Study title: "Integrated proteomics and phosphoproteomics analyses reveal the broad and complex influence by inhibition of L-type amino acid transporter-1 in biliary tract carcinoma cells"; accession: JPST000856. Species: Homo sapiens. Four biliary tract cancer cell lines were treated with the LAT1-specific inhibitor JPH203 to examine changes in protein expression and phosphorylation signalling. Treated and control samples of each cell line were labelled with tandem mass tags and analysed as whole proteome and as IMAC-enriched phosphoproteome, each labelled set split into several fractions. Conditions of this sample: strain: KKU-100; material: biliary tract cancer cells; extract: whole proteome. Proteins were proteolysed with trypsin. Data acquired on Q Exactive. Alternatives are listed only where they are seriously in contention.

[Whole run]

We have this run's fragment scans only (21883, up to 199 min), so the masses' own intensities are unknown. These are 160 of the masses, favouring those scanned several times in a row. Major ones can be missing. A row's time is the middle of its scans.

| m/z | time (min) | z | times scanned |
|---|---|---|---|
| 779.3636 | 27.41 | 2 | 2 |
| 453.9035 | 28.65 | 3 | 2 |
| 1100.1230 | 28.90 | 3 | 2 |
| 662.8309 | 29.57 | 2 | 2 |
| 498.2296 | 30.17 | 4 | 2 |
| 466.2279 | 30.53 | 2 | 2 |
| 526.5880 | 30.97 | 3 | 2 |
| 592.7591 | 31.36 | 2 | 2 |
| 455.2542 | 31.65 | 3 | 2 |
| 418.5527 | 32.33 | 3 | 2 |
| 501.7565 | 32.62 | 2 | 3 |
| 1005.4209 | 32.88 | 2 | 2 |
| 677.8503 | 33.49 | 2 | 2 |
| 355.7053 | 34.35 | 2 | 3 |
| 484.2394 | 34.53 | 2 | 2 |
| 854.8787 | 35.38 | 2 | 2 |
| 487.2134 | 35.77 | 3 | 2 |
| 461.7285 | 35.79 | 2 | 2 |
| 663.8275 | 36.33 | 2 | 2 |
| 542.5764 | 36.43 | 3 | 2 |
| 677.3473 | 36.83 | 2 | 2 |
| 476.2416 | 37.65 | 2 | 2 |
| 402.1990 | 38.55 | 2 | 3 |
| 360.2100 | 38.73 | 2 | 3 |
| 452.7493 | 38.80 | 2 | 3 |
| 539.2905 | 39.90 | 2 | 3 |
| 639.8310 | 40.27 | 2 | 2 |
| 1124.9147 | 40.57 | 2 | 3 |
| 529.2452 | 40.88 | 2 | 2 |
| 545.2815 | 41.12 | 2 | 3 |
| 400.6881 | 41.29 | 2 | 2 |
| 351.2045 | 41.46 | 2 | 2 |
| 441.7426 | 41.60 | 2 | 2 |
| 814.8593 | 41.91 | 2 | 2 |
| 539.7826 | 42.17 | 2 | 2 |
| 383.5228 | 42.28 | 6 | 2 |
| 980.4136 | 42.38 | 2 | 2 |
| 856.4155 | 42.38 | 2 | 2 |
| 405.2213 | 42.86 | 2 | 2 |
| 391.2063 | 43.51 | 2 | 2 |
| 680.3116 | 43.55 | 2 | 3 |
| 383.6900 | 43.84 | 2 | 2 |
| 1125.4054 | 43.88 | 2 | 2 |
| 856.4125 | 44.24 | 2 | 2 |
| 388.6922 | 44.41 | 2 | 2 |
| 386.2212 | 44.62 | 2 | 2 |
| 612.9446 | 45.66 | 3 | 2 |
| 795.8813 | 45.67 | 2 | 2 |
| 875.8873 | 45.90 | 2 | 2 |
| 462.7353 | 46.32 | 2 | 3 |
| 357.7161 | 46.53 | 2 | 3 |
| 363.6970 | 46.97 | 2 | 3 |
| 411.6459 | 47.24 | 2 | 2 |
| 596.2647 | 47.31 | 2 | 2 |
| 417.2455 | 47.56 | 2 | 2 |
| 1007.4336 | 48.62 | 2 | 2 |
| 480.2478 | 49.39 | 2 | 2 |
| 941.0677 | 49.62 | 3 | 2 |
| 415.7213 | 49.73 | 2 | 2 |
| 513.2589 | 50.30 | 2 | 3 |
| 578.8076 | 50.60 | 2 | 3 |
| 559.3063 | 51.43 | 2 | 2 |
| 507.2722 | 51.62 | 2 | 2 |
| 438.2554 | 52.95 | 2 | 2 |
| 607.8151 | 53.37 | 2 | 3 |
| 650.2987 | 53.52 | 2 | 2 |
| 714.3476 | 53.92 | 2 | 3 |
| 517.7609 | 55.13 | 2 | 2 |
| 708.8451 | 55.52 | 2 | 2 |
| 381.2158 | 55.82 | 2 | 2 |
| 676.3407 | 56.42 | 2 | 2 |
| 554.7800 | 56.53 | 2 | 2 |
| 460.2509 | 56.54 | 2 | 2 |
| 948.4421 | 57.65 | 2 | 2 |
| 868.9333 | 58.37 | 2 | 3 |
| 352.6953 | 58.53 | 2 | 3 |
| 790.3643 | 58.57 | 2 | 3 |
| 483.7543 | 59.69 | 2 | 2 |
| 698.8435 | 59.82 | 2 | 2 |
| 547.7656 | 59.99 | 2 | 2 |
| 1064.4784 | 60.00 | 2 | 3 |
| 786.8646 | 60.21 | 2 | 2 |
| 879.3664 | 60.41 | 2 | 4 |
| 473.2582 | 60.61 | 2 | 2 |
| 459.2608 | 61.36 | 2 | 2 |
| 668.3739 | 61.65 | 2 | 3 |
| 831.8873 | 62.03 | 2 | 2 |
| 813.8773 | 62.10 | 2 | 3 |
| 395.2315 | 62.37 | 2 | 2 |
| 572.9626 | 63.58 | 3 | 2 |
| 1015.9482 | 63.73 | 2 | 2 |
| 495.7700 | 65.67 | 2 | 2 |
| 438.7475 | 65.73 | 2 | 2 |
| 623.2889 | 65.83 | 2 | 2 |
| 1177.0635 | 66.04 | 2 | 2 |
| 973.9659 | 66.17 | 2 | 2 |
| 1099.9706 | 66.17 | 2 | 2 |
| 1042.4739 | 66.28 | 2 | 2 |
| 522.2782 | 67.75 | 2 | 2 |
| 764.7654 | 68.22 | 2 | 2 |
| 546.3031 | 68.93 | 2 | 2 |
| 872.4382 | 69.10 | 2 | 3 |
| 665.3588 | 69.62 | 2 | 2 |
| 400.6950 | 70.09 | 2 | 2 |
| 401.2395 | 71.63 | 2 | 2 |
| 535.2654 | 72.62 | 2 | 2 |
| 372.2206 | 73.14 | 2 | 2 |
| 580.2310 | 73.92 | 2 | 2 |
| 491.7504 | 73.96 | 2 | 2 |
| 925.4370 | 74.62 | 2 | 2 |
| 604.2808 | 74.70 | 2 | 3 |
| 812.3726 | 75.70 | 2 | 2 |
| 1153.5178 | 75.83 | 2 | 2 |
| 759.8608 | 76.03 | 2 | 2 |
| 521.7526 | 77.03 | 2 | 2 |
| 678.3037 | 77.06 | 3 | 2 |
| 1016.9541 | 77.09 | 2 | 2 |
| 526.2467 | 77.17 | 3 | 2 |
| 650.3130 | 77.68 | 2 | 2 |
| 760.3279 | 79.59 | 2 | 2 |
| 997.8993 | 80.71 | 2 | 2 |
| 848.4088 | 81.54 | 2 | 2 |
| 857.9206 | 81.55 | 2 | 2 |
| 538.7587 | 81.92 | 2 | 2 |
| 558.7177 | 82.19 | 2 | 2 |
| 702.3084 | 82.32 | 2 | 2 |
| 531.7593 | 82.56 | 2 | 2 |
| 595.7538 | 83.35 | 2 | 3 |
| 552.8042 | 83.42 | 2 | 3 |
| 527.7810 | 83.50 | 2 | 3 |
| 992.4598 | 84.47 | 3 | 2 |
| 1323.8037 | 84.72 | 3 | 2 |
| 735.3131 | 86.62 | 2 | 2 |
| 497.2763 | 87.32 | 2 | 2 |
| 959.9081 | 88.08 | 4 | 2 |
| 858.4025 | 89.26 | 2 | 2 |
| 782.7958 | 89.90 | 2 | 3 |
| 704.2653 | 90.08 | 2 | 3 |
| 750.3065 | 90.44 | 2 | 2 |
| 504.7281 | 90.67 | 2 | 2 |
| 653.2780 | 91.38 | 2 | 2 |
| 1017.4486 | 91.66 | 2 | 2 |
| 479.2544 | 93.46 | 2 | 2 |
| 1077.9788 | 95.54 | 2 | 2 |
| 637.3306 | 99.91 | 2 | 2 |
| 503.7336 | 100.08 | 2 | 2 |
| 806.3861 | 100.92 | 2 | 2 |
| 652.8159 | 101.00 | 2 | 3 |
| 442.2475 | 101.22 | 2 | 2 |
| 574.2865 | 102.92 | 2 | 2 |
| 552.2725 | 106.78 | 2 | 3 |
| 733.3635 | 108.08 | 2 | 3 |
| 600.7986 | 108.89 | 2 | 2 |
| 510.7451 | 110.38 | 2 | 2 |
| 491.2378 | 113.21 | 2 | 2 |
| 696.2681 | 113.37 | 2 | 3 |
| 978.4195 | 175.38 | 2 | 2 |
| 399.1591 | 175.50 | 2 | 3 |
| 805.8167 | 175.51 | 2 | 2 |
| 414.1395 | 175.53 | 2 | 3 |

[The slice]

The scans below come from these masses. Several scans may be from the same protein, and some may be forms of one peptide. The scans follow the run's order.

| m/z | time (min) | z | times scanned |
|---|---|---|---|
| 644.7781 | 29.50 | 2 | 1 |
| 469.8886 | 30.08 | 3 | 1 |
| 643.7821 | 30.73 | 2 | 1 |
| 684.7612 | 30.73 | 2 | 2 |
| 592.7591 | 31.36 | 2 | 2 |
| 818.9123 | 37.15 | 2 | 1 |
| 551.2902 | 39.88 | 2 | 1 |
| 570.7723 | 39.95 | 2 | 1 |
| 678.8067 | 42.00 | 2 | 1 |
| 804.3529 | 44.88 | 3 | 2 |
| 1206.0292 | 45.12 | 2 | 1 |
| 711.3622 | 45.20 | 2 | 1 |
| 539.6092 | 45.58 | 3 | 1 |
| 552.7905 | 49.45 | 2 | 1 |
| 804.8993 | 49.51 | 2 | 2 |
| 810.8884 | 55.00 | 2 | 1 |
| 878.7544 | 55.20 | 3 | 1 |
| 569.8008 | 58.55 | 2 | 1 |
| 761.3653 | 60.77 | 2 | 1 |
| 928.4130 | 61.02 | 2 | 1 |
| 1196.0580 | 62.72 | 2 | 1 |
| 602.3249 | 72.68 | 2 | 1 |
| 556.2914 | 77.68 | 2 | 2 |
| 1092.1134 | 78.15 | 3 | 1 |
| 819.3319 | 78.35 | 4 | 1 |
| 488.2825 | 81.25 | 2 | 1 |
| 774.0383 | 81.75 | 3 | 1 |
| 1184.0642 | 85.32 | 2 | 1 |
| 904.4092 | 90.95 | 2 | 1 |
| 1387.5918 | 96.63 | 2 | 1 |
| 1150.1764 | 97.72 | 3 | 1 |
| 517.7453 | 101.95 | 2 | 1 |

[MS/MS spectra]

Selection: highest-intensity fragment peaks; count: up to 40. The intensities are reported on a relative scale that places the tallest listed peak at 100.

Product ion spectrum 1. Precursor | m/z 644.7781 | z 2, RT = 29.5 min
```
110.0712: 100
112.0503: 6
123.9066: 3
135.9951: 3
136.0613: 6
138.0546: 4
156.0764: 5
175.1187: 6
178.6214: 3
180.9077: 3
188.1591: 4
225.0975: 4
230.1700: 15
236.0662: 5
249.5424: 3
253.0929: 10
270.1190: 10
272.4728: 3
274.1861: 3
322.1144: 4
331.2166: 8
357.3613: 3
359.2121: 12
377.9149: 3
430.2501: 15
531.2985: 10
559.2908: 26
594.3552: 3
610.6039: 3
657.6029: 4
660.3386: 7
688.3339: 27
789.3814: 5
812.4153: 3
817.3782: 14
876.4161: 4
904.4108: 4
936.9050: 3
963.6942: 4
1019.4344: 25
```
Sequences that fit:
1. [+229.1629]-EAEEESDHN (prob. 0.99)
Protein: Eukaryotic translation initiation factor 4 gamma 1 (EIF4G1, Q04637)
Fragment annotation:
110.07,immonium H
230.17,whole tag
253.09,y2-NH3
270.12,y2
331.22,a1
359.21,b1
430.25,b2
531.30,a3
559.29,b3
660.34,a4
688.33,b4
789.38,a5
817.38,b5
876.42,a6
904.41,b6
1019.43,b7

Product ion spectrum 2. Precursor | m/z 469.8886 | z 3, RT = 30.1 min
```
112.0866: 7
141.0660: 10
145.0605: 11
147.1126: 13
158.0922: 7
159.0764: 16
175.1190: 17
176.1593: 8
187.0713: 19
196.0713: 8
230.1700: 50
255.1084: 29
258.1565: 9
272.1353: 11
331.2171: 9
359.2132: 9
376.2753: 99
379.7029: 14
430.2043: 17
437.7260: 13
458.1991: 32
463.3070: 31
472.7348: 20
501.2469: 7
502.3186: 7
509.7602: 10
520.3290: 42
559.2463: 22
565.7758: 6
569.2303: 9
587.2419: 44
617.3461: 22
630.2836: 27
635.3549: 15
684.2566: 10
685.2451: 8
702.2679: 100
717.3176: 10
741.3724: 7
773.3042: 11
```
Sequences that fit:
1. DRGEEDADGSK[+229.1629] (prob. 0.99)
Protein: Eukaryotic translation initiation factor 4 gamma 1 (EIF4G1, Q04637)
Fragment annotation:
112.09,immonium R-NH3
145.06,internal-GS
159.08,internal-GE-CO
187.07,internal-GE
230.17,whole tag
255.11,b2-NH3
272.14,b2
376.28,y1
430.20,a4
458.20,b4
463.31,y2
502.32,y3-H2O
520.33,y3
559.25,a5
569.23,b5-H2O
587.24,b5
617.35,y4-H2O
635.35,y4
684.26,b6-H2O
685.25,b6-NH3
702.27,b6
773.30,b7

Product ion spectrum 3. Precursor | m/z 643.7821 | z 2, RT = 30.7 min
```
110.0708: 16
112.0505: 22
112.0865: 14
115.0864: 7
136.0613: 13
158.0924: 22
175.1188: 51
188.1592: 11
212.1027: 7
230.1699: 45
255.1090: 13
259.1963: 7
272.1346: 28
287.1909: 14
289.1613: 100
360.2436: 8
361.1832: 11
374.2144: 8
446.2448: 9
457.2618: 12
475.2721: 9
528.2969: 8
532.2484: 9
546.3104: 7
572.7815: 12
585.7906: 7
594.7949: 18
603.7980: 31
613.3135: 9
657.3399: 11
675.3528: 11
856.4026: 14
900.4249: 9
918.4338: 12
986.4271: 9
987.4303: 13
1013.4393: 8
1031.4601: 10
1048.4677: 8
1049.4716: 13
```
Sequences that fit:
1. [+229.1629]-GTS[+79.9663]AEQDNR (prob. 0.70)
2. [+229.1629]-GT[+79.9663]SAEQDNR (prob. 0.30)
Too few site-determining ions to place the modification firmly.
Protein: Serine/arginine repetitive matrix protein 1 (SRRM1, Q8IYB3)
Fragment annotation for the leading candidate:
112.09,immonium R-NH3
158.09,y1-NH3
175.12,y1
230.17,whole tag
259.20,a1
272.13,y2-NH3
287.19,b1
289.16,y2
360.24,a2
457.26,b3-H3PO4
528.30,b4-H3PO4
532.25,y4
594.79,p-H3PO4 2+
657.34,b5-H3PO4
900.42,b7-H3PO4

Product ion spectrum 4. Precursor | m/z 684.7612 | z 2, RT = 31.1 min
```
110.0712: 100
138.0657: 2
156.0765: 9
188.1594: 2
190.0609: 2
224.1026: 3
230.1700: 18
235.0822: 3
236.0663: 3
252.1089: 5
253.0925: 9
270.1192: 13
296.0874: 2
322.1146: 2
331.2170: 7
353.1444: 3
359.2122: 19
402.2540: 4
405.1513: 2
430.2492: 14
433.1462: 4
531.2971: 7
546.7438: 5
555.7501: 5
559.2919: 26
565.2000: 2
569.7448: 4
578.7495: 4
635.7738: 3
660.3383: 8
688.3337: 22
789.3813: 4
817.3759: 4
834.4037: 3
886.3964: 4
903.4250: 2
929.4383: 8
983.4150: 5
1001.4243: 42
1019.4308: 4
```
Relative to scan 1, this peptide measures about 79.97 Da heavier. Recurring here: that scan's b1, b2, b3, b4, b5 and y2.
Sequences that fit:
1. [+229.1629]-EAEEES[+79.9663]DHN (prob. 0.99)
Protein: Eukaryotic translation initiation factor 4 gamma 1 (EIF4G1, Q04637)
Fragment annotation:
110.07,immonium H
230.17,whole tag
252.11,y2-H2O
253.09,y2-NH3
270.12,y2
331.22,a1
359.21,b1
402.25,a2
430.25,b2
531.30,a3
559.29,b3
569.74,b8-H3PO4 2+
635.77,p-H3PO4 2+
660.34,a4
688.33,b4
789.38,a5
817.38,b5
886.40,b6-H3PO4
1001.42,b7-H3PO4

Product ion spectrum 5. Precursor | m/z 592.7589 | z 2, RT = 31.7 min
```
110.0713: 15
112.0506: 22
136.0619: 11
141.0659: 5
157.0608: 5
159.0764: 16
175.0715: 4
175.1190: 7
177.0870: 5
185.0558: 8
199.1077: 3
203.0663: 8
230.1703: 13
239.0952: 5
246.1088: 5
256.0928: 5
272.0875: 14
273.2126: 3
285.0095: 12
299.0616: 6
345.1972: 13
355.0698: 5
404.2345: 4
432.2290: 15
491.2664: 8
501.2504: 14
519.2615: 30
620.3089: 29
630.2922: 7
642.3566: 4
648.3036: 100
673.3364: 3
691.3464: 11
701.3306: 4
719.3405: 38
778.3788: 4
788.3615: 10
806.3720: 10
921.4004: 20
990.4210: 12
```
Sequences that fit:
1. [+229.1629]-DSSEASDSAS (prob. 0.99)
Protein: N-alpha-acetyltransferase 10 (NAA10, P41227)
Fragment annotation:
157.06,internal-SS-H2O
159.08,y2-H2O
175.07,internal-SS
177.09,y2
185.06,internal-SD-H2O
203.07,internal-SD
230.17,whole tag
246.11,y3-H2O
345.20,b1
404.23,a2
432.23,b2
491.27,a3
501.25,b3-H2O
519.26,b3
620.31,a4
630.29,b4-H2O
648.30,b4
691.35,a5
701.33,b5-H2O
719.34,b5
778.38,a6
788.36,b6-H2O
806.37,b6
921.40,b7
990.42,b8-H2O

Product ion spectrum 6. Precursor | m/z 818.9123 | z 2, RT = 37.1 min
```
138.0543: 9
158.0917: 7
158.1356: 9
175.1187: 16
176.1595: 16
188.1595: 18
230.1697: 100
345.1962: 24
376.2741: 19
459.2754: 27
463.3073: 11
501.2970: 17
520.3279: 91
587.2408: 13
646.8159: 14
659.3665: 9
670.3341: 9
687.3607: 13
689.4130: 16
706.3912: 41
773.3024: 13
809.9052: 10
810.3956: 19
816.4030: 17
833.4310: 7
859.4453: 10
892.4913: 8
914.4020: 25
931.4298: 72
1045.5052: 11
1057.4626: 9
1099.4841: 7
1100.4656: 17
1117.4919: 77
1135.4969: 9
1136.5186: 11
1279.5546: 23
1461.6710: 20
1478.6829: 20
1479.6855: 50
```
Relative to scan 2, this peptide measures about 229.17 Da heavier. The peaks in common include that scan's y1, y2 and y3. Shifted by that mass: that scan's b2 to 501.30, b4 to 687.36, b5 to 816.40, b6 to 931.43.
Sequences that fit:
1. [+229.1629]-DRGEEDADGSK[+229.1629] (prob. 0.99)
Protein: Eukaryotic translation initiation factor 4 gamma 1 (EIF4G1, Q04637)
Fragment annotation:
230.17,whole tag
345.20,b1
376.27,y1
463.31,y2
501.30,b2
520.33,y3
646.82,y10 2+
659.37,a4
670.33,b4-NH3
687.36,b4
706.39,y5
809.91,p-H2O 2+
810.40,p-NH3 2+
816.40,b5
914.40,b6-NH3
931.43,b6
1099.48,b8-H2O
1100.47,b8-NH3
1117.49,b8
1136.52,y9

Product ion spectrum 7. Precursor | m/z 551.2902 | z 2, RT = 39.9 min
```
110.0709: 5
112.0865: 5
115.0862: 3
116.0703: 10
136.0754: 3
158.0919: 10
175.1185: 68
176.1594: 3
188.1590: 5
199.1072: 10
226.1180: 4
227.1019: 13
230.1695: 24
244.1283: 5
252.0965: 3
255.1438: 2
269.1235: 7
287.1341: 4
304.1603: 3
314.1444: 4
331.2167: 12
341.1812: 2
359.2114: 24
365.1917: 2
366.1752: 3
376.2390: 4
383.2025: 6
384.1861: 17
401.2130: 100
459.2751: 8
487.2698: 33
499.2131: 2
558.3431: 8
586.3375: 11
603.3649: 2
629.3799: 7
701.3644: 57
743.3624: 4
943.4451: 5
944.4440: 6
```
Sequences that fit:
1. [+229.1629]-EQVDPER (prob. 0.99)
Protein: Saccharopine dehydrogenase-like oxidoreductase (SCCPDH, Q8NBX0)
Fragment annotation:
112.09,immonium R-NH3
158.09,y1-NH3
175.12,y1
199.11,internal-PE-CO
227.10,internal-PE
230.17,whole tag
287.13,y2-NH3
304.16,y2
331.22,a1
359.21,b1
383.20,y3-H2O
384.19,y3-NH3
401.21,y3
459.28,a2
487.27,b2
499.21,y4-NH3
558.34,a3
586.34,b3
701.36,b4
743.36,y6

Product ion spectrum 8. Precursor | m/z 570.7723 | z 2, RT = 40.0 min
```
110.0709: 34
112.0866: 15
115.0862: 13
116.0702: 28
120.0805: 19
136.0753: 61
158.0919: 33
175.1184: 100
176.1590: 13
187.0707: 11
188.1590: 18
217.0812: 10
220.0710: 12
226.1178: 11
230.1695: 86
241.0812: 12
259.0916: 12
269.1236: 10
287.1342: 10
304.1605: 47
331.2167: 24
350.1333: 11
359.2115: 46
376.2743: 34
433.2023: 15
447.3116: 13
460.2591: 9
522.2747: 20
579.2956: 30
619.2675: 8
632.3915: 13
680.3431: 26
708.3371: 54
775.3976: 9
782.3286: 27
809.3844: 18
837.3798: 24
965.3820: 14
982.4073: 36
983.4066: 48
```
Sequences that fit:
1. [+229.1629]-EYGEEER (prob. 0.99)
Protein: DnaJ homolog subfamily C member 25 (DNAJC25, Q9H1X3)
Fragment annotation:
112.09,immonium R-NH3
136.08,immonium Y
158.09,y1-NH3
175.12,y1
187.07,internal-GE
230.17,whole tag
241.08,internal-EE-H2O
259.09,internal-EE
287.13,y2-NH3
304.16,y2
331.22,a1
350.13,internal-YGE
359.21,b1
433.20,y3
522.27,b2
579.30,b3
619.27,y5
680.34,a4
708.34,b4
782.33,y6
809.38,a5
837.38,b5

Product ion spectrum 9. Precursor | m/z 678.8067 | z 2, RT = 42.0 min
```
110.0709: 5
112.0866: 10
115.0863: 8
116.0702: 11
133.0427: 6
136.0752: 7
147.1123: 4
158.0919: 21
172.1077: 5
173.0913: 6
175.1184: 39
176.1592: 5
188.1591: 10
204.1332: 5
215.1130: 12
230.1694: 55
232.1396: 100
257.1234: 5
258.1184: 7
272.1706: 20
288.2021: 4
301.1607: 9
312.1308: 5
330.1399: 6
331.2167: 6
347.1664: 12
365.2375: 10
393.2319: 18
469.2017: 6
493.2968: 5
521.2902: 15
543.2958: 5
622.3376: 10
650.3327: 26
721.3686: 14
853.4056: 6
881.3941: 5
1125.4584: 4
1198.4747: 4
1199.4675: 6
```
Sequences that fit:
1. [+229.1629]-YQEAC[+57.0215]EN[+0.9840]GR (prob. 0.99)
Protein: General transcription and DNA repair factor IIH helicase subunit XPD (ERCC2, P18074)
Fragment annotation:
112.09,immonium R-NH3
133.04,immonium C(cam)
136.08,immonium Y
158.09,y1-NH3
175.12,y1
215.11,y2-NH3
230.17,whole tag
232.14,y2
330.14,y3-NH3
347.17,y3
365.24,a1
393.23,b1
493.30,a2
521.29,b2
622.34,a3
650.33,b3
721.37,b4
853.41,a5
881.39,b5
1125.46,b7

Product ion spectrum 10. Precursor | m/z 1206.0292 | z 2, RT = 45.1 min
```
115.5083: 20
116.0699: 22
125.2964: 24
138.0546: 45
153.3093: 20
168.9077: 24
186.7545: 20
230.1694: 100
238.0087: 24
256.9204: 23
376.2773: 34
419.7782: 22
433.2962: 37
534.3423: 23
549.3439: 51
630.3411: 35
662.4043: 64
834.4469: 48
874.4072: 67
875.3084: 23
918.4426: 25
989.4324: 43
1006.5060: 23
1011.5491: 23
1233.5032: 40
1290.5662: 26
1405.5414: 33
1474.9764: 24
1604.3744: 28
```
Sequences that fit:
1. [+229.1629]-ERDEDDEDGDGDGDGATGK[+229.1629] (prob. 0.99)
Protein: Methionine aminopeptidase 2 (METAP2, P50579)
Fragment annotation:
230.17,whole tag
376.28,y1
433.30,y2
534.34,y3
630.34,b3
662.40,y5
834.45,y7
874.41,b5
989.43,b6
1006.51,y9
1233.50,b8
1405.54,b10

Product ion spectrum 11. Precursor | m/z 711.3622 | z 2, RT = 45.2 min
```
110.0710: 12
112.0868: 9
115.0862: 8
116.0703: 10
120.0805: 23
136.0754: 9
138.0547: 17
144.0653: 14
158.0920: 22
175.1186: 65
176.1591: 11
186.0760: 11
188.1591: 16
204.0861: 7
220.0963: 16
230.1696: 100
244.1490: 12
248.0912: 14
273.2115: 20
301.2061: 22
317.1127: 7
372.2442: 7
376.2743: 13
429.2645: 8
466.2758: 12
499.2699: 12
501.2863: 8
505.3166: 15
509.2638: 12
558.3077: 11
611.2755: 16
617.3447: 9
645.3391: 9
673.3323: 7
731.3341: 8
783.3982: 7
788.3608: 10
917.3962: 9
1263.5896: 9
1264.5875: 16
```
Sequences that fit:
1. [+229.1629]-AGAEDDEEK[+229.1629] (prob. 0.98)
Protein: Zinc finger CCCH domain-containing protein 18 (ZC3H18, Q86VM9)
Fragment annotation:
230.17,whole tag
273.21,a1
301.21,b1
376.27,y1
429.26,b3
505.32,y2
558.31,b4
645.34,a5
673.33,b5
788.36,b6
917.40,b7

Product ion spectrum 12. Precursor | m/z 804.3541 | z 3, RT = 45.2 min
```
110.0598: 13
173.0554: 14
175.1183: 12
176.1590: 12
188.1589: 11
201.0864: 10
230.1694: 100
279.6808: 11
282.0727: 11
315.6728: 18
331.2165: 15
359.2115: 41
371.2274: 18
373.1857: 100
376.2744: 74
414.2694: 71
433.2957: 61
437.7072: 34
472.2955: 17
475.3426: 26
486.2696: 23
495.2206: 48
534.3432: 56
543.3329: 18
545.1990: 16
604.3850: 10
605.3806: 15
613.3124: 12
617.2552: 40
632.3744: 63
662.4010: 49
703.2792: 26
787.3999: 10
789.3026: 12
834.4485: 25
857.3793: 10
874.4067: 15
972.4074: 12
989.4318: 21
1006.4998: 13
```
The same neutral mass as scan 10, in a different charge state and at about the same time. Recurring here: scan 10's b5, b6, y1, y2, y3, y5, y7 and y9.
Sequences that fit:
1. [+229.1629]-ERDEDDEDGDGDGDGATGK[+229.1629] (prob. 0.99)
Protein: Methionine aminopeptidase 2 (METAP2, P50579)
Fragment annotation:
173.06,internal-DG
230.17,whole tag
315.67,b3 2+
331.22,a1
359.21,b1
376.27,y1
433.30,y2
437.71,b5 2+
495.22,b6 2+
534.34,y3
605.38,y4
613.31,b3-NH3
617.26,b8 2+
662.40,y5
703.28,b10 2+
789.30,b12 2+
834.45,y7
857.38,b5-NH3
874.41,b5
972.41,b6-NH3
989.43,b6
1006.50,y9

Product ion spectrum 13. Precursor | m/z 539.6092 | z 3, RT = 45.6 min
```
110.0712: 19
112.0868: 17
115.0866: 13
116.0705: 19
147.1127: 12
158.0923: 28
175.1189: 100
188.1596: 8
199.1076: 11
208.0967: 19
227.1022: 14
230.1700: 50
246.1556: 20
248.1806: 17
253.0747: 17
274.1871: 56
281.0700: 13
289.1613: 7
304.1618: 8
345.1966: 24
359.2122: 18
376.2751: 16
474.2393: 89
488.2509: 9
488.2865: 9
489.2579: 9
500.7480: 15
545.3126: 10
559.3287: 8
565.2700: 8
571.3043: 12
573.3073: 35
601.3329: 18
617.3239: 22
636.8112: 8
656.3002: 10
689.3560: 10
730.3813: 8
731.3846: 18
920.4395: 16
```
Sequences that fit:
1. [+229.1629]-N[+0.9840]SRPEAN[+0.9840]EALER (prob. 0.50)
Protein: Chloride intracellular channel protein 4 (CLIC4, Q9Y696), if the peptide is right
Fragment annotation:
112.09,immonium R-NH3
158.09,y1-NH3
175.12,y1
230.17,whole tag
304.16,y2
345.20,b1
488.29,y4
500.75,b7 2+
565.27,b8 2+
571.30,b3-NH3
617.32,y5
636.81,y11 2+

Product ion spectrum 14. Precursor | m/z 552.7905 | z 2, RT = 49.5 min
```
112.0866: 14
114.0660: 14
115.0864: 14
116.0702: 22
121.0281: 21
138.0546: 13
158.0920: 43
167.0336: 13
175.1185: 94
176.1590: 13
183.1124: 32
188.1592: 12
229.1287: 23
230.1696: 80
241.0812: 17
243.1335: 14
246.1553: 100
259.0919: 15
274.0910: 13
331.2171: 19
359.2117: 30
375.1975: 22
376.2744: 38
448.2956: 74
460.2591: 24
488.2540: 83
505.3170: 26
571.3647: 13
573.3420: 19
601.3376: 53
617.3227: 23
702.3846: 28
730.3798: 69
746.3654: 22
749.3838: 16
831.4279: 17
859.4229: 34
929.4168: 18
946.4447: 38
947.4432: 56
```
Sequences that fit:
1. [+229.1629]-EELEEAR (prob. 0.75)
2. [+229.1629]-EEIEEAR (prob. 0.25)
I/L variants: identical fragment masses.
Protein: Eukaryotic translation initiation factor 4 gamma 1 (EIF4G1, Q04637) (or a close relative)
Fragment annotation for the leading candidate:
112.09,immonium R-NH3
158.09,y1-NH3
175.12,y1
229.13,y2-NH3
230.17,whole tag
241.08,internal-EE-H2O
243.13,internal-EL
246.16,y2
259.09,internal-EE
331.22,a1
359.21,b1
375.20,y3
460.26,a2
488.25,b2
573.34,a3
601.34,b3
617.32,y5
702.38,a4
730.38,b4
746.37,y6
831.43,a5
859.42,b5

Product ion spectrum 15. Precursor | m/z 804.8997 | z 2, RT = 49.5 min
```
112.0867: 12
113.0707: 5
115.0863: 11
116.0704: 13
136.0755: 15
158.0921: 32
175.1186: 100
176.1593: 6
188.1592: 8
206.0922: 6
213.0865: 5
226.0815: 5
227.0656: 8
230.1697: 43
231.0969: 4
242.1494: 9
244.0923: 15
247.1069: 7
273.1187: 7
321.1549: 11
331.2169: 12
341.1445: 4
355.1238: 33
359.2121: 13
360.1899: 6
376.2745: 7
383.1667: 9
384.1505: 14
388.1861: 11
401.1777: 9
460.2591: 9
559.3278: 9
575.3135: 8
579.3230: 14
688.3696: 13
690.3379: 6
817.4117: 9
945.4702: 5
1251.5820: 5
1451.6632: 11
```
Sequences that fit:
1. [+229.1629]-ETVEEQASTTER (prob. 0.99)
Protein: Cullin-4B (CUL4B, Q13620)
Fragment annotation:
112.09,immonium R-NH3
158.09,y1-NH3
175.12,y1
213.09,internal-TE-H2O
230.17,whole tag
231.10,internal-TE
331.22,a1
359.21,b1
388.19,y3-NH3
460.26,b2
559.33,b3
688.37,b4
817.41,b5
945.47,b6

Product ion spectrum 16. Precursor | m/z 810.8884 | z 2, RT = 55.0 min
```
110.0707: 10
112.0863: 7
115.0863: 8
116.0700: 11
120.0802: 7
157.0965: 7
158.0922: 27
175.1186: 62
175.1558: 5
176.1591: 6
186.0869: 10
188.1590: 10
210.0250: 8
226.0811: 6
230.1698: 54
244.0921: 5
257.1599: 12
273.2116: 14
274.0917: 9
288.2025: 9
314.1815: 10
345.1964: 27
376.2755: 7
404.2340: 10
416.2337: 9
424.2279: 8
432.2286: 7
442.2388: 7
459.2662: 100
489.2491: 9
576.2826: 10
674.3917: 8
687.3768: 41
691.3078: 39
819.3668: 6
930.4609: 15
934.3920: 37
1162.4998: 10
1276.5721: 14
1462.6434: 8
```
Sequences that fit:
1. [+229.1629]-DSGSDQDLDGAGVR (prob. 0.99)
Protein: Zinc finger CCCH domain-containing protein 18 (ZC3H18, Q86VM9)
Fragment annotation:
112.09,immonium R-NH3
157.10,internal-GV
158.09,y1-NH3
175.12,y1
186.09,internal-GAG
230.17,whole tag
244.09,internal-DQ
257.16,y2-NH3
314.18,y3-NH3
345.20,b1
404.23,a2
432.23,b2
442.24,y5-NH3
459.27,y5
489.25,b3
576.28,b4
687.38,y7
691.31,b5
819.37,b6
930.46,y9
934.39,b7
1162.50,b9
1276.57,y13

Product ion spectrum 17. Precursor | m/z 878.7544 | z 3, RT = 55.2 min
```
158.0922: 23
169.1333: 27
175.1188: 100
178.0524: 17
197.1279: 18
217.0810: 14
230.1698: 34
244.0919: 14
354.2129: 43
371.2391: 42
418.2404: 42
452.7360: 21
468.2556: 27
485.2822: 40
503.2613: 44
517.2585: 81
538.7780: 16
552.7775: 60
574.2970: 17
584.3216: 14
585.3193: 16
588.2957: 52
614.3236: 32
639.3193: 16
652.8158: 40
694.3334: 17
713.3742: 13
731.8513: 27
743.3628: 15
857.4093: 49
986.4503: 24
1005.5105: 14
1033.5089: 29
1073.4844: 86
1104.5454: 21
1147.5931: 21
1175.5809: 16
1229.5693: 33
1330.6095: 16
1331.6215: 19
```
Sequences that fit:
1. [+229.1629]-SREQSSEAAETGVSENEENPVR (prob. 0.99)
Protein: Sister chromatid cohesion protein PDS5 homolog A (PDS5A, Q29RF7)
Fragment annotation:
158.09,y1-NH3
169.13,internal-PV-CO
175.12,y1
197.13,internal-PV
217.08,internal-SE
230.17,whole tag
244.09,internal-EN
354.21,y3-NH3
371.24,y3
452.74,b6 2+
468.26,y4-NH3
485.28,y4
517.26,b7 2+
552.78,b8 2+
585.32,b3-NH3
588.30,b9 2+
614.32,y5
652.82,b10 2+
694.33,b11-H2O 2+
713.37,b4-NH3
731.85,b12 2+
743.36,y6
857.41,y7
986.45,y8
1005.51,a7
1033.51,b7
1073.48,y9
1104.55,b8
1147.59,a9
1175.58,b9
1229.57,y11
1330.61,y12
1331.62,y12 isotope

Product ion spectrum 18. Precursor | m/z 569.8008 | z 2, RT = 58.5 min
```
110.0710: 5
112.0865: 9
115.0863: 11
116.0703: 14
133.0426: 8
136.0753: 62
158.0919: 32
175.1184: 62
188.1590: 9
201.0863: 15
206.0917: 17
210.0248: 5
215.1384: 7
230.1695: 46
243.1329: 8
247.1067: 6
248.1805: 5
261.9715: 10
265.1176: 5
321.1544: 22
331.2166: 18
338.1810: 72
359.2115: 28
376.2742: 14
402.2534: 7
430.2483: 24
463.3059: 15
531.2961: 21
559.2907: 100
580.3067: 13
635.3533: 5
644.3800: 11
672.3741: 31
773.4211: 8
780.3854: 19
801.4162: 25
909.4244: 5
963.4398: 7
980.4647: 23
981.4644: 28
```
Sequences that fit:
1. [+229.1629]-EAEIEYR (prob. 0.99)
Protein: Proton-coupled zinc antiporter SLC30A9, mitochondrial (SLC30A9, Q6PML9)
Fragment annotation:
112.09,immonium R-NH3
136.08,immonium Y
158.09,y1-NH3
175.12,y1
201.09,internal-AE
215.14,internal-EI-CO
230.17,whole tag
243.13,internal-EI
321.15,y2-NH3
331.22,a1
338.18,y2
359.21,b1
402.25,a2
430.25,b2
531.30,a3
559.29,b3
580.31,y4
644.38,a4
672.37,b4
773.42,a5
780.39,y6
801.42,b5

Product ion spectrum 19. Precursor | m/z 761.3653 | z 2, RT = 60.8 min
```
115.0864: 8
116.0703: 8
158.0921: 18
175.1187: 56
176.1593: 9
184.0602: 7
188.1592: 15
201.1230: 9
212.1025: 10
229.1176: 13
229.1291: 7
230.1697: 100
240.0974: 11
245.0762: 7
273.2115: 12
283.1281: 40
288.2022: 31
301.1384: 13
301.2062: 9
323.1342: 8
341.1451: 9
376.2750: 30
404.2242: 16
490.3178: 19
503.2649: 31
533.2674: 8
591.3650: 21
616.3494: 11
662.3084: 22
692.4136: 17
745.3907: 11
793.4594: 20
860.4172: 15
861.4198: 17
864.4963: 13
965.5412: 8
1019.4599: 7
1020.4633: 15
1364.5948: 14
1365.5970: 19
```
Sequences that fit:
1. [+229.1629]-ASDLEDEESAAR (prob. 0.99)
Protein: Zinc finger CCCH domain-containing protein 18 (ZC3H18, Q86VM9)
Fragment annotation:
158.09,y1-NH3
175.12,y1
229.13,y2-NH3
230.17,whole tag
273.21,a1
301.21,b1
404.22,y4
503.26,b3
533.27,y5
616.35,b4
662.31,y6
745.39,b5
860.42,b6
1019.46,y9

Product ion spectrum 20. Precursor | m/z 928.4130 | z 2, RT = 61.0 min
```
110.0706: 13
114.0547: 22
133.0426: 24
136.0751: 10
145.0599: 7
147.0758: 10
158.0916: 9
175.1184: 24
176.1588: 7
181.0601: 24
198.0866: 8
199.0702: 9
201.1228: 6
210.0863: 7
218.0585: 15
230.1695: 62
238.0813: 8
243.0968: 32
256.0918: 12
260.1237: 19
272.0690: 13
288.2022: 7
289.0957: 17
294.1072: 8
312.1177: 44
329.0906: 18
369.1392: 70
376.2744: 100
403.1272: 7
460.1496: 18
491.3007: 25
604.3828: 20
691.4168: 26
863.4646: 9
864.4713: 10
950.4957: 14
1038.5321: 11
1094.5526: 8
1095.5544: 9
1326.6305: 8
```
Sequences that fit:
1. [+42.0106]-AEC[+57.0215]GASGSGSSGDSLDK[+229.1629] (prob. 0.99)
Protein: 4'-phosphopantetheine phosphatase (PANK4, Q9NVE7)
Fragment annotation:
114.05,b1
133.04,immonium C(cam)
230.17,whole tag
243.10,b2
289.10,internal-C[+57.0215]GA
376.27,y1
403.13,b3
460.15,b4
491.30,y2
604.38,y3
691.42,y4
863.46,y6
864.47,y6 isotope
950.50,y7
1094.55,y9
1095.55,y9 isotope

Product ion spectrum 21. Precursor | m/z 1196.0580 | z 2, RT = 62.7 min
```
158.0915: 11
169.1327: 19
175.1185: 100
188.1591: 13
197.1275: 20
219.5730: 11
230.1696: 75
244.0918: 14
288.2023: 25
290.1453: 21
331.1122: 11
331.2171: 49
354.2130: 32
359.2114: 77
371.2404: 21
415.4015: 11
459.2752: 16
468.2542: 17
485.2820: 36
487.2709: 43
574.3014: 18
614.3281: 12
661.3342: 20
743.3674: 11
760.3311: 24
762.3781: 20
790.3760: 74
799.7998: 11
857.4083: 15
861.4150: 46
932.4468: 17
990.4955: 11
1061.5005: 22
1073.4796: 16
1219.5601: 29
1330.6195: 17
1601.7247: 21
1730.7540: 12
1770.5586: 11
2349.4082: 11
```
Against scan 17, the neutral mass is about 243.14 Da lighter. The peaks in common include scan 17's y1, y3, y4, y5, y6, y7, y9 and y12. Moved by the same mass: that scan's b7 to 790.38 (b5 here), b8 to 861.42 (b6 here), b9 to 932.45 (b7 here).
Sequences that fit:
1. [+229.1629]-EQSSEAAETGVSENEENPVR (prob. 0.99)
Protein: Sister chromatid cohesion protein PDS5 homolog A (PDS5A, Q29RF7)
Fragment annotation:
158.09,y1-NH3
169.13,internal-PV-CO
175.12,y1
197.13,internal-PV
230.17,whole tag
244.09,internal-EN
331.22,a1
354.21,y3-NH3
359.21,b1
371.24,y3
459.28,a2
468.25,y4-NH3
485.28,y4
487.27,b2
574.30,b3
614.33,y5
661.33,b4
743.37,y6
762.38,a5
790.38,b5
857.41,y7
861.42,b6
932.45,b7
1061.50,b8
1073.48,y9
1219.56,b10
1330.62,y12
1601.72,y15

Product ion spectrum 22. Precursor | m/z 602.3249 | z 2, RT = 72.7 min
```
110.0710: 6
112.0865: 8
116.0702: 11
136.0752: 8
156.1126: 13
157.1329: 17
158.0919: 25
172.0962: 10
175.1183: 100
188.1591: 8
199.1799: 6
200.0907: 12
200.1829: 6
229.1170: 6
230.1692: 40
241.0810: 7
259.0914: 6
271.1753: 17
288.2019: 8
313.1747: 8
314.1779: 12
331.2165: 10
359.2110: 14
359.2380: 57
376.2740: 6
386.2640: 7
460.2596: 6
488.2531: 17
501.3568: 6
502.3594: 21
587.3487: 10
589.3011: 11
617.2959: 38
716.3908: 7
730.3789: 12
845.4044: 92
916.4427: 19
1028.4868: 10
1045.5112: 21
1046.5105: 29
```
Sequences that fit:
1. [+229.1629]-EEELN[+0.9840]AIR (prob. 0.99)
Protein: Kinectin (KTN1, Q86UP2)
Fragment annotation:
112.09,immonium R-NH3
158.09,y1-NH3
175.12,y1
229.12,internal-LN[+0.9840]
230.17,whole tag
241.08,internal-EE-H2O
259.09,internal-EE
271.18,y2-NH3
288.20,y2
331.22,a1
359.21,b1
359.24,y3
460.26,a2
488.25,b2
587.35,y5
589.30,a3
617.30,b3
716.39,y6
730.38,b4
845.40,b5
916.44,b6

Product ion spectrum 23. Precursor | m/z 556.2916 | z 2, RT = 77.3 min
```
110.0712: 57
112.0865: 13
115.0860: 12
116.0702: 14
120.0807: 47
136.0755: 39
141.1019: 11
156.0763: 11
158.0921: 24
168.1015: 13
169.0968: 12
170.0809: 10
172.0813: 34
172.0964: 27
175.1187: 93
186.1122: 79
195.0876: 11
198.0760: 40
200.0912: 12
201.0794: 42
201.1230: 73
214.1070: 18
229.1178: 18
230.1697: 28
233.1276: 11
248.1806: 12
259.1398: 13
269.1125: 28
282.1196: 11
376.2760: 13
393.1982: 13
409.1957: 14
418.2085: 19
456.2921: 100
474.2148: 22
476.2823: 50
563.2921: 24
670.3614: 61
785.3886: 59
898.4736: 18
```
Sequences that fit: unidentified

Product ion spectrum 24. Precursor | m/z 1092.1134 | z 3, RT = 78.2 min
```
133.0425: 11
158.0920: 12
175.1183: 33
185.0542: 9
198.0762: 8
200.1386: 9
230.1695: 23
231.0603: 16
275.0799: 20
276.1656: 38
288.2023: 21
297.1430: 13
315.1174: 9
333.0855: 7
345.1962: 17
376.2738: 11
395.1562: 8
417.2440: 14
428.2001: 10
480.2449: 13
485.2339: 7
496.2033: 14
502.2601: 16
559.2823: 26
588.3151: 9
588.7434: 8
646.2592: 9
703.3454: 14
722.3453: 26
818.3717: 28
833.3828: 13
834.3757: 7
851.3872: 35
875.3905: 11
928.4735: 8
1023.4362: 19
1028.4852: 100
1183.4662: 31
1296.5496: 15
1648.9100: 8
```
Sequences that fit:
1. DK[+229.1629]DDDGGEDDDANC[+57.0215]NLIC[+57.0215]GDEYGPETR (prob. 0.98)
Protein: ATP-dependent RNA helicase A (DHX9, Q08211)
Fragment annotation:
133.04,immonium C(cam)
158.09,y1-NH3
175.12,y1
230.17,whole tag
231.06,internal-DD
275.08,internal-NC[+57.0215]
276.17,y2
333.09,internal-C[+57.0215]GD
485.23,y4-NH3
502.26,y4
559.28,y5
588.32,b3
588.74,b9 2+
646.26,b10 2+
703.35,b4
722.35,y6
818.37,b5
833.38,y7-H2O
851.39,y7
875.39,b6
1023.44,y9
1183.47,y10
1296.55,y11

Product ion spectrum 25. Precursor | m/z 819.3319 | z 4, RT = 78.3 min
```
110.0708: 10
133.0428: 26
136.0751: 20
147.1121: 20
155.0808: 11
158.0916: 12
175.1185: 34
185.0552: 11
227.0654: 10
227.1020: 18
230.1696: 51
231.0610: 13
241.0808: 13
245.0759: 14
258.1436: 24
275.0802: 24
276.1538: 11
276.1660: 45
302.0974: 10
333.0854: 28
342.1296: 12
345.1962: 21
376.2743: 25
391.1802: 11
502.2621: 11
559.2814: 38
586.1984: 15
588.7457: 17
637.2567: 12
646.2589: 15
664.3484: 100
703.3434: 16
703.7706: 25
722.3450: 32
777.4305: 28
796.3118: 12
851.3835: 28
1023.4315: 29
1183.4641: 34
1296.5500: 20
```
The same neutral mass as scan 24, at another charge and at about the same time. Recurring here: that scan's y2, y4, y5, y6, y7, y9, y10 and y11.
Sequences that fit:
1. DK[+229.1629]DDDGGEDDDANC[+57.0215]NLIC[+57.0215]GDEYGPETR (prob. 0.90)
Protein: ATP-dependent RNA helicase A (DHX9, Q08211)
Fragment annotation:
133.04,immonium C(cam)
136.08,immonium Y
155.08,internal-GP
158.09,y1-NH3
175.12,y1
227.07,internal-ED-H2O
227.10,internal-PE
230.17,whole tag
231.06,internal-DD
245.08,internal-ED
275.08,internal-NC[+57.0215]
276.17,y2
302.10,internal-GED
333.09,internal-C[+57.0215]GD
502.26,y4
559.28,y5
588.75,b9 2+
637.26,b10-H2O 2+
646.26,b10 2+
703.34,b4
703.77,b11 2+
722.35,y6
796.31,b13 2+
851.38,y7
1023.43,y9
1183.46,y10
1296.55,y11

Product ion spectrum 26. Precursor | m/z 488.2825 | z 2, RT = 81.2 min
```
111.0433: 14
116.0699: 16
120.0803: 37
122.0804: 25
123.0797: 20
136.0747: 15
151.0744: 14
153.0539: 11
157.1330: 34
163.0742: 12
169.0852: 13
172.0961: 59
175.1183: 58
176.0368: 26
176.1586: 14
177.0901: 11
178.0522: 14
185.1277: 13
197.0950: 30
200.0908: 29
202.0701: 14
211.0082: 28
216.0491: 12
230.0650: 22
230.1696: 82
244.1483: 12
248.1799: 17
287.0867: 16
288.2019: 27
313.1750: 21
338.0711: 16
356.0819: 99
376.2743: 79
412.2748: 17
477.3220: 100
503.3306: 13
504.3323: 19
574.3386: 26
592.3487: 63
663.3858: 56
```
Sequences that fit: no peptide assigned

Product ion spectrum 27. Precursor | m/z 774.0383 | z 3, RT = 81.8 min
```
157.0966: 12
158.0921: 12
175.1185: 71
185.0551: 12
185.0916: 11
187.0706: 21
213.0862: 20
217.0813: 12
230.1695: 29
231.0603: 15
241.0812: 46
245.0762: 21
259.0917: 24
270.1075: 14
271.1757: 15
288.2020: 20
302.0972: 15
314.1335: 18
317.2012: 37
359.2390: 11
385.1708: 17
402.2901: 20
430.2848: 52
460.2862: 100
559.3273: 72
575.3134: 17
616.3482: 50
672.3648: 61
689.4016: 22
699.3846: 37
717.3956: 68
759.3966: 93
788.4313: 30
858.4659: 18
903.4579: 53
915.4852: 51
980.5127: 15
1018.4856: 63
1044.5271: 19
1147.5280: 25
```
Sequences that fit:
1. [+229.1629]-SIEGTADDEEEGVSPDTAIR (prob. 0.99)
Protein: Sister chromatid cohesion protein PDS5 homolog A (PDS5A, Q29RF7)
Fragment annotation:
157.10,internal-GV
158.09,y1-NH3
175.12,y1
185.09,internal-SP
187.07,internal-EG
213.09,internal-PD
217.08,internal-DT
230.17,whole tag
231.06,internal-DD
241.08,internal-EE-H2O
245.08,internal-DE
259.09,internal-EE
271.18,y2-NH3
288.20,y2
302.10,internal-ADD
314.13,internal-PDT
317.20,b1
359.24,y3
385.17,internal-PDTA
402.29,a2
430.28,b2
460.29,y4
559.33,b3
575.31,y5
616.35,b4
672.36,y6
689.40,a5
699.38,b5-H2O
717.40,b5
759.40,y7
788.43,b6
858.47,y8
903.46,b7
915.49,y9
1018.49,b8
1044.53,y10
1147.53,b9

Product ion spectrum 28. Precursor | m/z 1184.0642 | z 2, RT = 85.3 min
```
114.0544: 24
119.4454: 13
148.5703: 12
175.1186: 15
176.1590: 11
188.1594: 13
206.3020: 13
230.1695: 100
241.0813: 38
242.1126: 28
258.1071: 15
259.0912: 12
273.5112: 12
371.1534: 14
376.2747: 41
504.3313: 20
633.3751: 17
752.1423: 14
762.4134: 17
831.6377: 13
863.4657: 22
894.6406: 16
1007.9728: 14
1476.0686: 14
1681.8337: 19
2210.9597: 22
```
Sequences that fit:
1. [+42.0106]-AQEEEDVRDYNLTEEQK[+229.1629] (prob. 0.99)
Protein: Protein archease (ZBTB8OS, Q8IWT0)
Fragment annotation:
114.05,b1
230.17,whole tag
242.11,b2
371.15,b3
376.27,y1
504.33,y2
633.38,y3
762.41,y4
863.47,y5

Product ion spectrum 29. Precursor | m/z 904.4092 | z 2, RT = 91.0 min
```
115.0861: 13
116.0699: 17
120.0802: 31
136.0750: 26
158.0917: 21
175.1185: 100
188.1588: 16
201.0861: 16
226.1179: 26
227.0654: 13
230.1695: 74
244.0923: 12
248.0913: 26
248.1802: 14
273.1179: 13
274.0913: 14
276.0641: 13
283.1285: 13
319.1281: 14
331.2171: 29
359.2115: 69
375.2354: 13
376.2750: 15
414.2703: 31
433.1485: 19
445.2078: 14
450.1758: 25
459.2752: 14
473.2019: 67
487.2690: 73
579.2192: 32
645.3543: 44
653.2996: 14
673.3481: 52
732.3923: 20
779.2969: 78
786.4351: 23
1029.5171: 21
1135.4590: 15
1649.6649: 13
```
Sequences that fit:
1. [+229.1629]-EQWIQDAEEC[+57.0215]DR (prob. 0.99)
Protein: Pre-mRNA-processing factor 6 (PRPF6, O94906)
Fragment annotation:
158.09,y1-NH3
175.12,y1
201.09,internal-AE
230.17,whole tag
244.09,internal-QD
273.12,y2-NH3
276.06,internal-C[+57.0215]D
331.22,a1
359.21,b1
433.15,y3-NH3
450.18,y3
459.28,a2
487.27,b2
579.22,y4
645.35,a3
673.35,b3
779.30,y6
786.44,b4
1029.52,b6
1135.46,y9

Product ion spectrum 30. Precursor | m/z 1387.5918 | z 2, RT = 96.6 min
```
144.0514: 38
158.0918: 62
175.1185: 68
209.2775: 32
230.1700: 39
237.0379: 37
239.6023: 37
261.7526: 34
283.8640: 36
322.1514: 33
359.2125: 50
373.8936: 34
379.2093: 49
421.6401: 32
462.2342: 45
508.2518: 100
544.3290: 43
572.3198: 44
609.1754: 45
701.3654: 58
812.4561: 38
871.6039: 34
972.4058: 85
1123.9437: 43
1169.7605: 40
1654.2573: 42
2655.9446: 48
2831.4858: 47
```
Sequences that fit:
1. [+229.1629]-ENVEYIEREES[+79.9663]DGEYDEFGR (prob. 0.75)
2. [+229.1629]-ENVEY[+79.9663]IEREESDGEYDEFGR (prob. 0.10)
Too few site-determining ions to place the modification firmly.
Protein: Zinc finger Ran-binding domain-containing protein 2 (ZRANB2, O95218)
Fragment annotation for the leading candidate:
158.09,y1-NH3
175.12,y1
230.17,whole tag
359.21,b1
379.21,y3
508.25,y4
544.33,a3
572.32,b3
701.37,b4
972.41,y8

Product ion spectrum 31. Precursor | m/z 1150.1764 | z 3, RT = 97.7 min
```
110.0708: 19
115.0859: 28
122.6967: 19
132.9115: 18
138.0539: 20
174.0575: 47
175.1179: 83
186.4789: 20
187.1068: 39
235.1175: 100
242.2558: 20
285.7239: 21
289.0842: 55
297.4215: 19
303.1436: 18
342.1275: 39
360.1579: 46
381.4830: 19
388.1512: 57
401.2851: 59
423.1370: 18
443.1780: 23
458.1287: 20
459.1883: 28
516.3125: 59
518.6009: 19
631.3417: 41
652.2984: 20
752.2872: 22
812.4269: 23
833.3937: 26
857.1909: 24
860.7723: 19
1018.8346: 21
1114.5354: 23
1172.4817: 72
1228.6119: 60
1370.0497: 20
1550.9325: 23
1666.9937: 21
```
Sequences that fit:
1. [+42.0106]-MDVAESPERDPHSPEDEEQPQGLSDDDILR (prob. 0.90)
Protein: Zinc finger CCCH domain-containing protein 18 (ZC3H18, Q86VM9)
Fragment annotation:
110.07,immonium H
174.06,b1
175.12,y1
235.12,internal-PH
289.08,b2
342.13,internal-PED
360.16,a3
388.15,b3
401.29,y3
443.18,internal-ESPE
459.19,b4
516.31,y4
631.34,y5
833.39,y7
1114.54,y10-NH3
1172.48,b10
1228.61,y11

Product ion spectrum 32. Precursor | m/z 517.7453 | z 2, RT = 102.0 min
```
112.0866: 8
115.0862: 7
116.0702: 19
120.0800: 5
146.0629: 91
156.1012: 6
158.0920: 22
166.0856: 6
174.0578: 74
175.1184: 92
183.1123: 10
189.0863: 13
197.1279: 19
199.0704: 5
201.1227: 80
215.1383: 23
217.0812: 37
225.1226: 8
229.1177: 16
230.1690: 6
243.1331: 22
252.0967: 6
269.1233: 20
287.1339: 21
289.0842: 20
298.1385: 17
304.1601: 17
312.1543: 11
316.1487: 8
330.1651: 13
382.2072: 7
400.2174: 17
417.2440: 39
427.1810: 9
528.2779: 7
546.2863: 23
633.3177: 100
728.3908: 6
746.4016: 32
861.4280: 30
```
Sequences that fit:
1. [+42.0106]-MDLSELER (prob. 0.99)
Protein: Ribonuclease H2 subunit A (RNASEH2A, O75792)
Fragment annotation:
112.09,immonium R-NH3
146.06,a1
158.09,y1-NH3
174.06,b1
175.12,y1
183.11,internal-LS-H2O
189.09,internal-SE-CO
199.07,internal-SE-H2O
201.12,internal-LS
215.14,internal-EL-CO
217.08,internal-SE
225.12,internal-EL-H2O
229.12,internal-DL
243.13,internal-EL
287.13,y2-NH3
289.08,b2
298.14,internal-DLS-H2O
304.16,y2
312.15,internal-LSE-H2O
316.15,internal-DLS
330.17,internal-LSE
400.22,y3-NH3
417.24,y3
528.28,y4-H2O
546.29,y4
633.32,y5
728.39,y6-H2O
746.40,y6
861.43,y7

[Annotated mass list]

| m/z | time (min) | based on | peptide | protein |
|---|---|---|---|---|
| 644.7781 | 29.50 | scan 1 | [+229.1629]-EAEEESDHN | EIF4G1 |
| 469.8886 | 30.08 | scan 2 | DRGEEDADGSK[+229.1629] | EIF4G1 |
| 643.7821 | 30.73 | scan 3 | [+229.1629]-GTS[+79.9663]AEQDNR (site uncertain) | SRRM1 |
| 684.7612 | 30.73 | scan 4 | [+229.1629]-EAEEES[+79.9663]DHN | EIF4G1 |
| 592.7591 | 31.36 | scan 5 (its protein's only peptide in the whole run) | [+229.1629]-DSSEASDSAS | NAA10 (rests on one peptide) |
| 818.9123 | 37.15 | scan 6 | [+229.1629]-DRGEEDADGSK[+229.1629] | EIF4G1 |
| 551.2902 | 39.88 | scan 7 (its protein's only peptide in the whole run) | [+229.1629]-EQVDPER | SCCPDH (rests on one peptide) |
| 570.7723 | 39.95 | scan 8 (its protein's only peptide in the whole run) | [+229.1629]-EYGEEER | DNAJC25 (rests on one peptide) |
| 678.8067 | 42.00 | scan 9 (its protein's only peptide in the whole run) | [+229.1629]-YQEAC[+57.0215]EN[+0.9840]GR | ERCC2 (rests on one peptide) |
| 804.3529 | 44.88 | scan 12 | [+229.1629]-ERDEDDEDGDGDGDGATGK[+229.1629] | METAP2 |
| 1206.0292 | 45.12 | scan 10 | [+229.1629]-ERDEDDEDGDGDGDGATGK[+229.1629] | METAP2 |
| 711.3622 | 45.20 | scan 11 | [+229.1629]-AGAEDDEEK[+229.1629] | ZC3H18 |
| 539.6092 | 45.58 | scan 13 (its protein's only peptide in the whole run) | [+229.1629]-N[+0.9840]SRPEAN[+0.9840]EALER (only a guess) | CLIC4, if the peptide is right (rests on one peptide) |
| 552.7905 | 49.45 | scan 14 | [+229.1629]-EELEEAR (I or L uncertain) | EIF4G1 (or a close relative) |
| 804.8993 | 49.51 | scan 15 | [+229.1629]-ETVEEQASTTER | CUL4B |
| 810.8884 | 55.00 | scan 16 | [+229.1629]-DSGSDQDLDGAGVR | ZC3H18 |
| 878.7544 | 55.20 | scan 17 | [+229.1629]-SREQSSEAAETGVSENEENPVR | PDS5A |
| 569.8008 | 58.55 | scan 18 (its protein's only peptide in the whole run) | [+229.1629]-EAEIEYR | SLC30A9 (rests on one peptide) |
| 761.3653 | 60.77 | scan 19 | [+229.1629]-ASDLEDEESAAR | ZC3H18 |
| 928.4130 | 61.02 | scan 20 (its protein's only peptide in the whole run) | [+42.0106]-AEC[+57.0215]GASGSGSSGDSLDK[+229.1629] | PANK4 (rests on one peptide) |
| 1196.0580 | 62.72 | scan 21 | [+229.1629]-EQSSEAAETGVSENEENPVR | PDS5A |
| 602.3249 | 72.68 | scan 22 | [+229.1629]-EEELN[+0.9840]AIR | KTN1 |
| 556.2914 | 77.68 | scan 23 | not assigned | - |
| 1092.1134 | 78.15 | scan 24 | DK[+229.1629]DDDGGEDDDANC[+57.0215]NLIC[+57.0215]GDEYGPETR | DHX9 |
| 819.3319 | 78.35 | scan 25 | DK[+229.1629]DDDGGEDDDANC[+57.0215]NLIC[+57.0215]GDEYGPETR | DHX9 |
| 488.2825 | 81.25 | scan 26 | not assigned | - |
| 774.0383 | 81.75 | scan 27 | [+229.1629]-SIEGTADDEEEGVSPDTAIR | PDS5A |
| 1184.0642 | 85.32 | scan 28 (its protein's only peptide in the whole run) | [+42.0106]-AQEEEDVRDYNLTEEQK[+229.1629] | ZBTB8OS (rests on one peptide) |
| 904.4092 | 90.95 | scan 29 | [+229.1629]-EQWIQDAEEC[+57.0215]DR | PRPF6 |
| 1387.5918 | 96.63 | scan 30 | [+229.1629]-ENVEYIEREES[+79.9663]DGEYDEFGR (site uncertain) | ZRANB2 |
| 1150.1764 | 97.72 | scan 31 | [+42.0106]-MDVAESPERDPHSPEDEEQPQGLSDDDILR | ZC3H18 |
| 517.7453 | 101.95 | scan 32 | [+42.0106]-MDLSELER | RNASEH2A |

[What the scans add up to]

- Scans 1, 2, 4, 6 and 14: 3 peptides of Eukaryotic translation initiation factor 4 gamma 1 (EIF4G1, Q04637). These scans cover residues 746-756, 882-888 and 1591-1599 of its 1599 residues. 1 of the peptides could also come from a close relative.
- Scans 11, 16, 19 and 31: 4 peptides of Zinc finger CCCH domain-containing protein 18 (ZC3H18, Q86VM9). These scans cover residues 1-56 and 150-158 of its 953 residues.
- Scans 17, 21 and 27: 3 peptides of Sister chromatid cohesion protein PDS5 homolog A (PDS5A, Q29RF7). These scans cover residues 638-657 and 1182-1203 of its 1337 residues.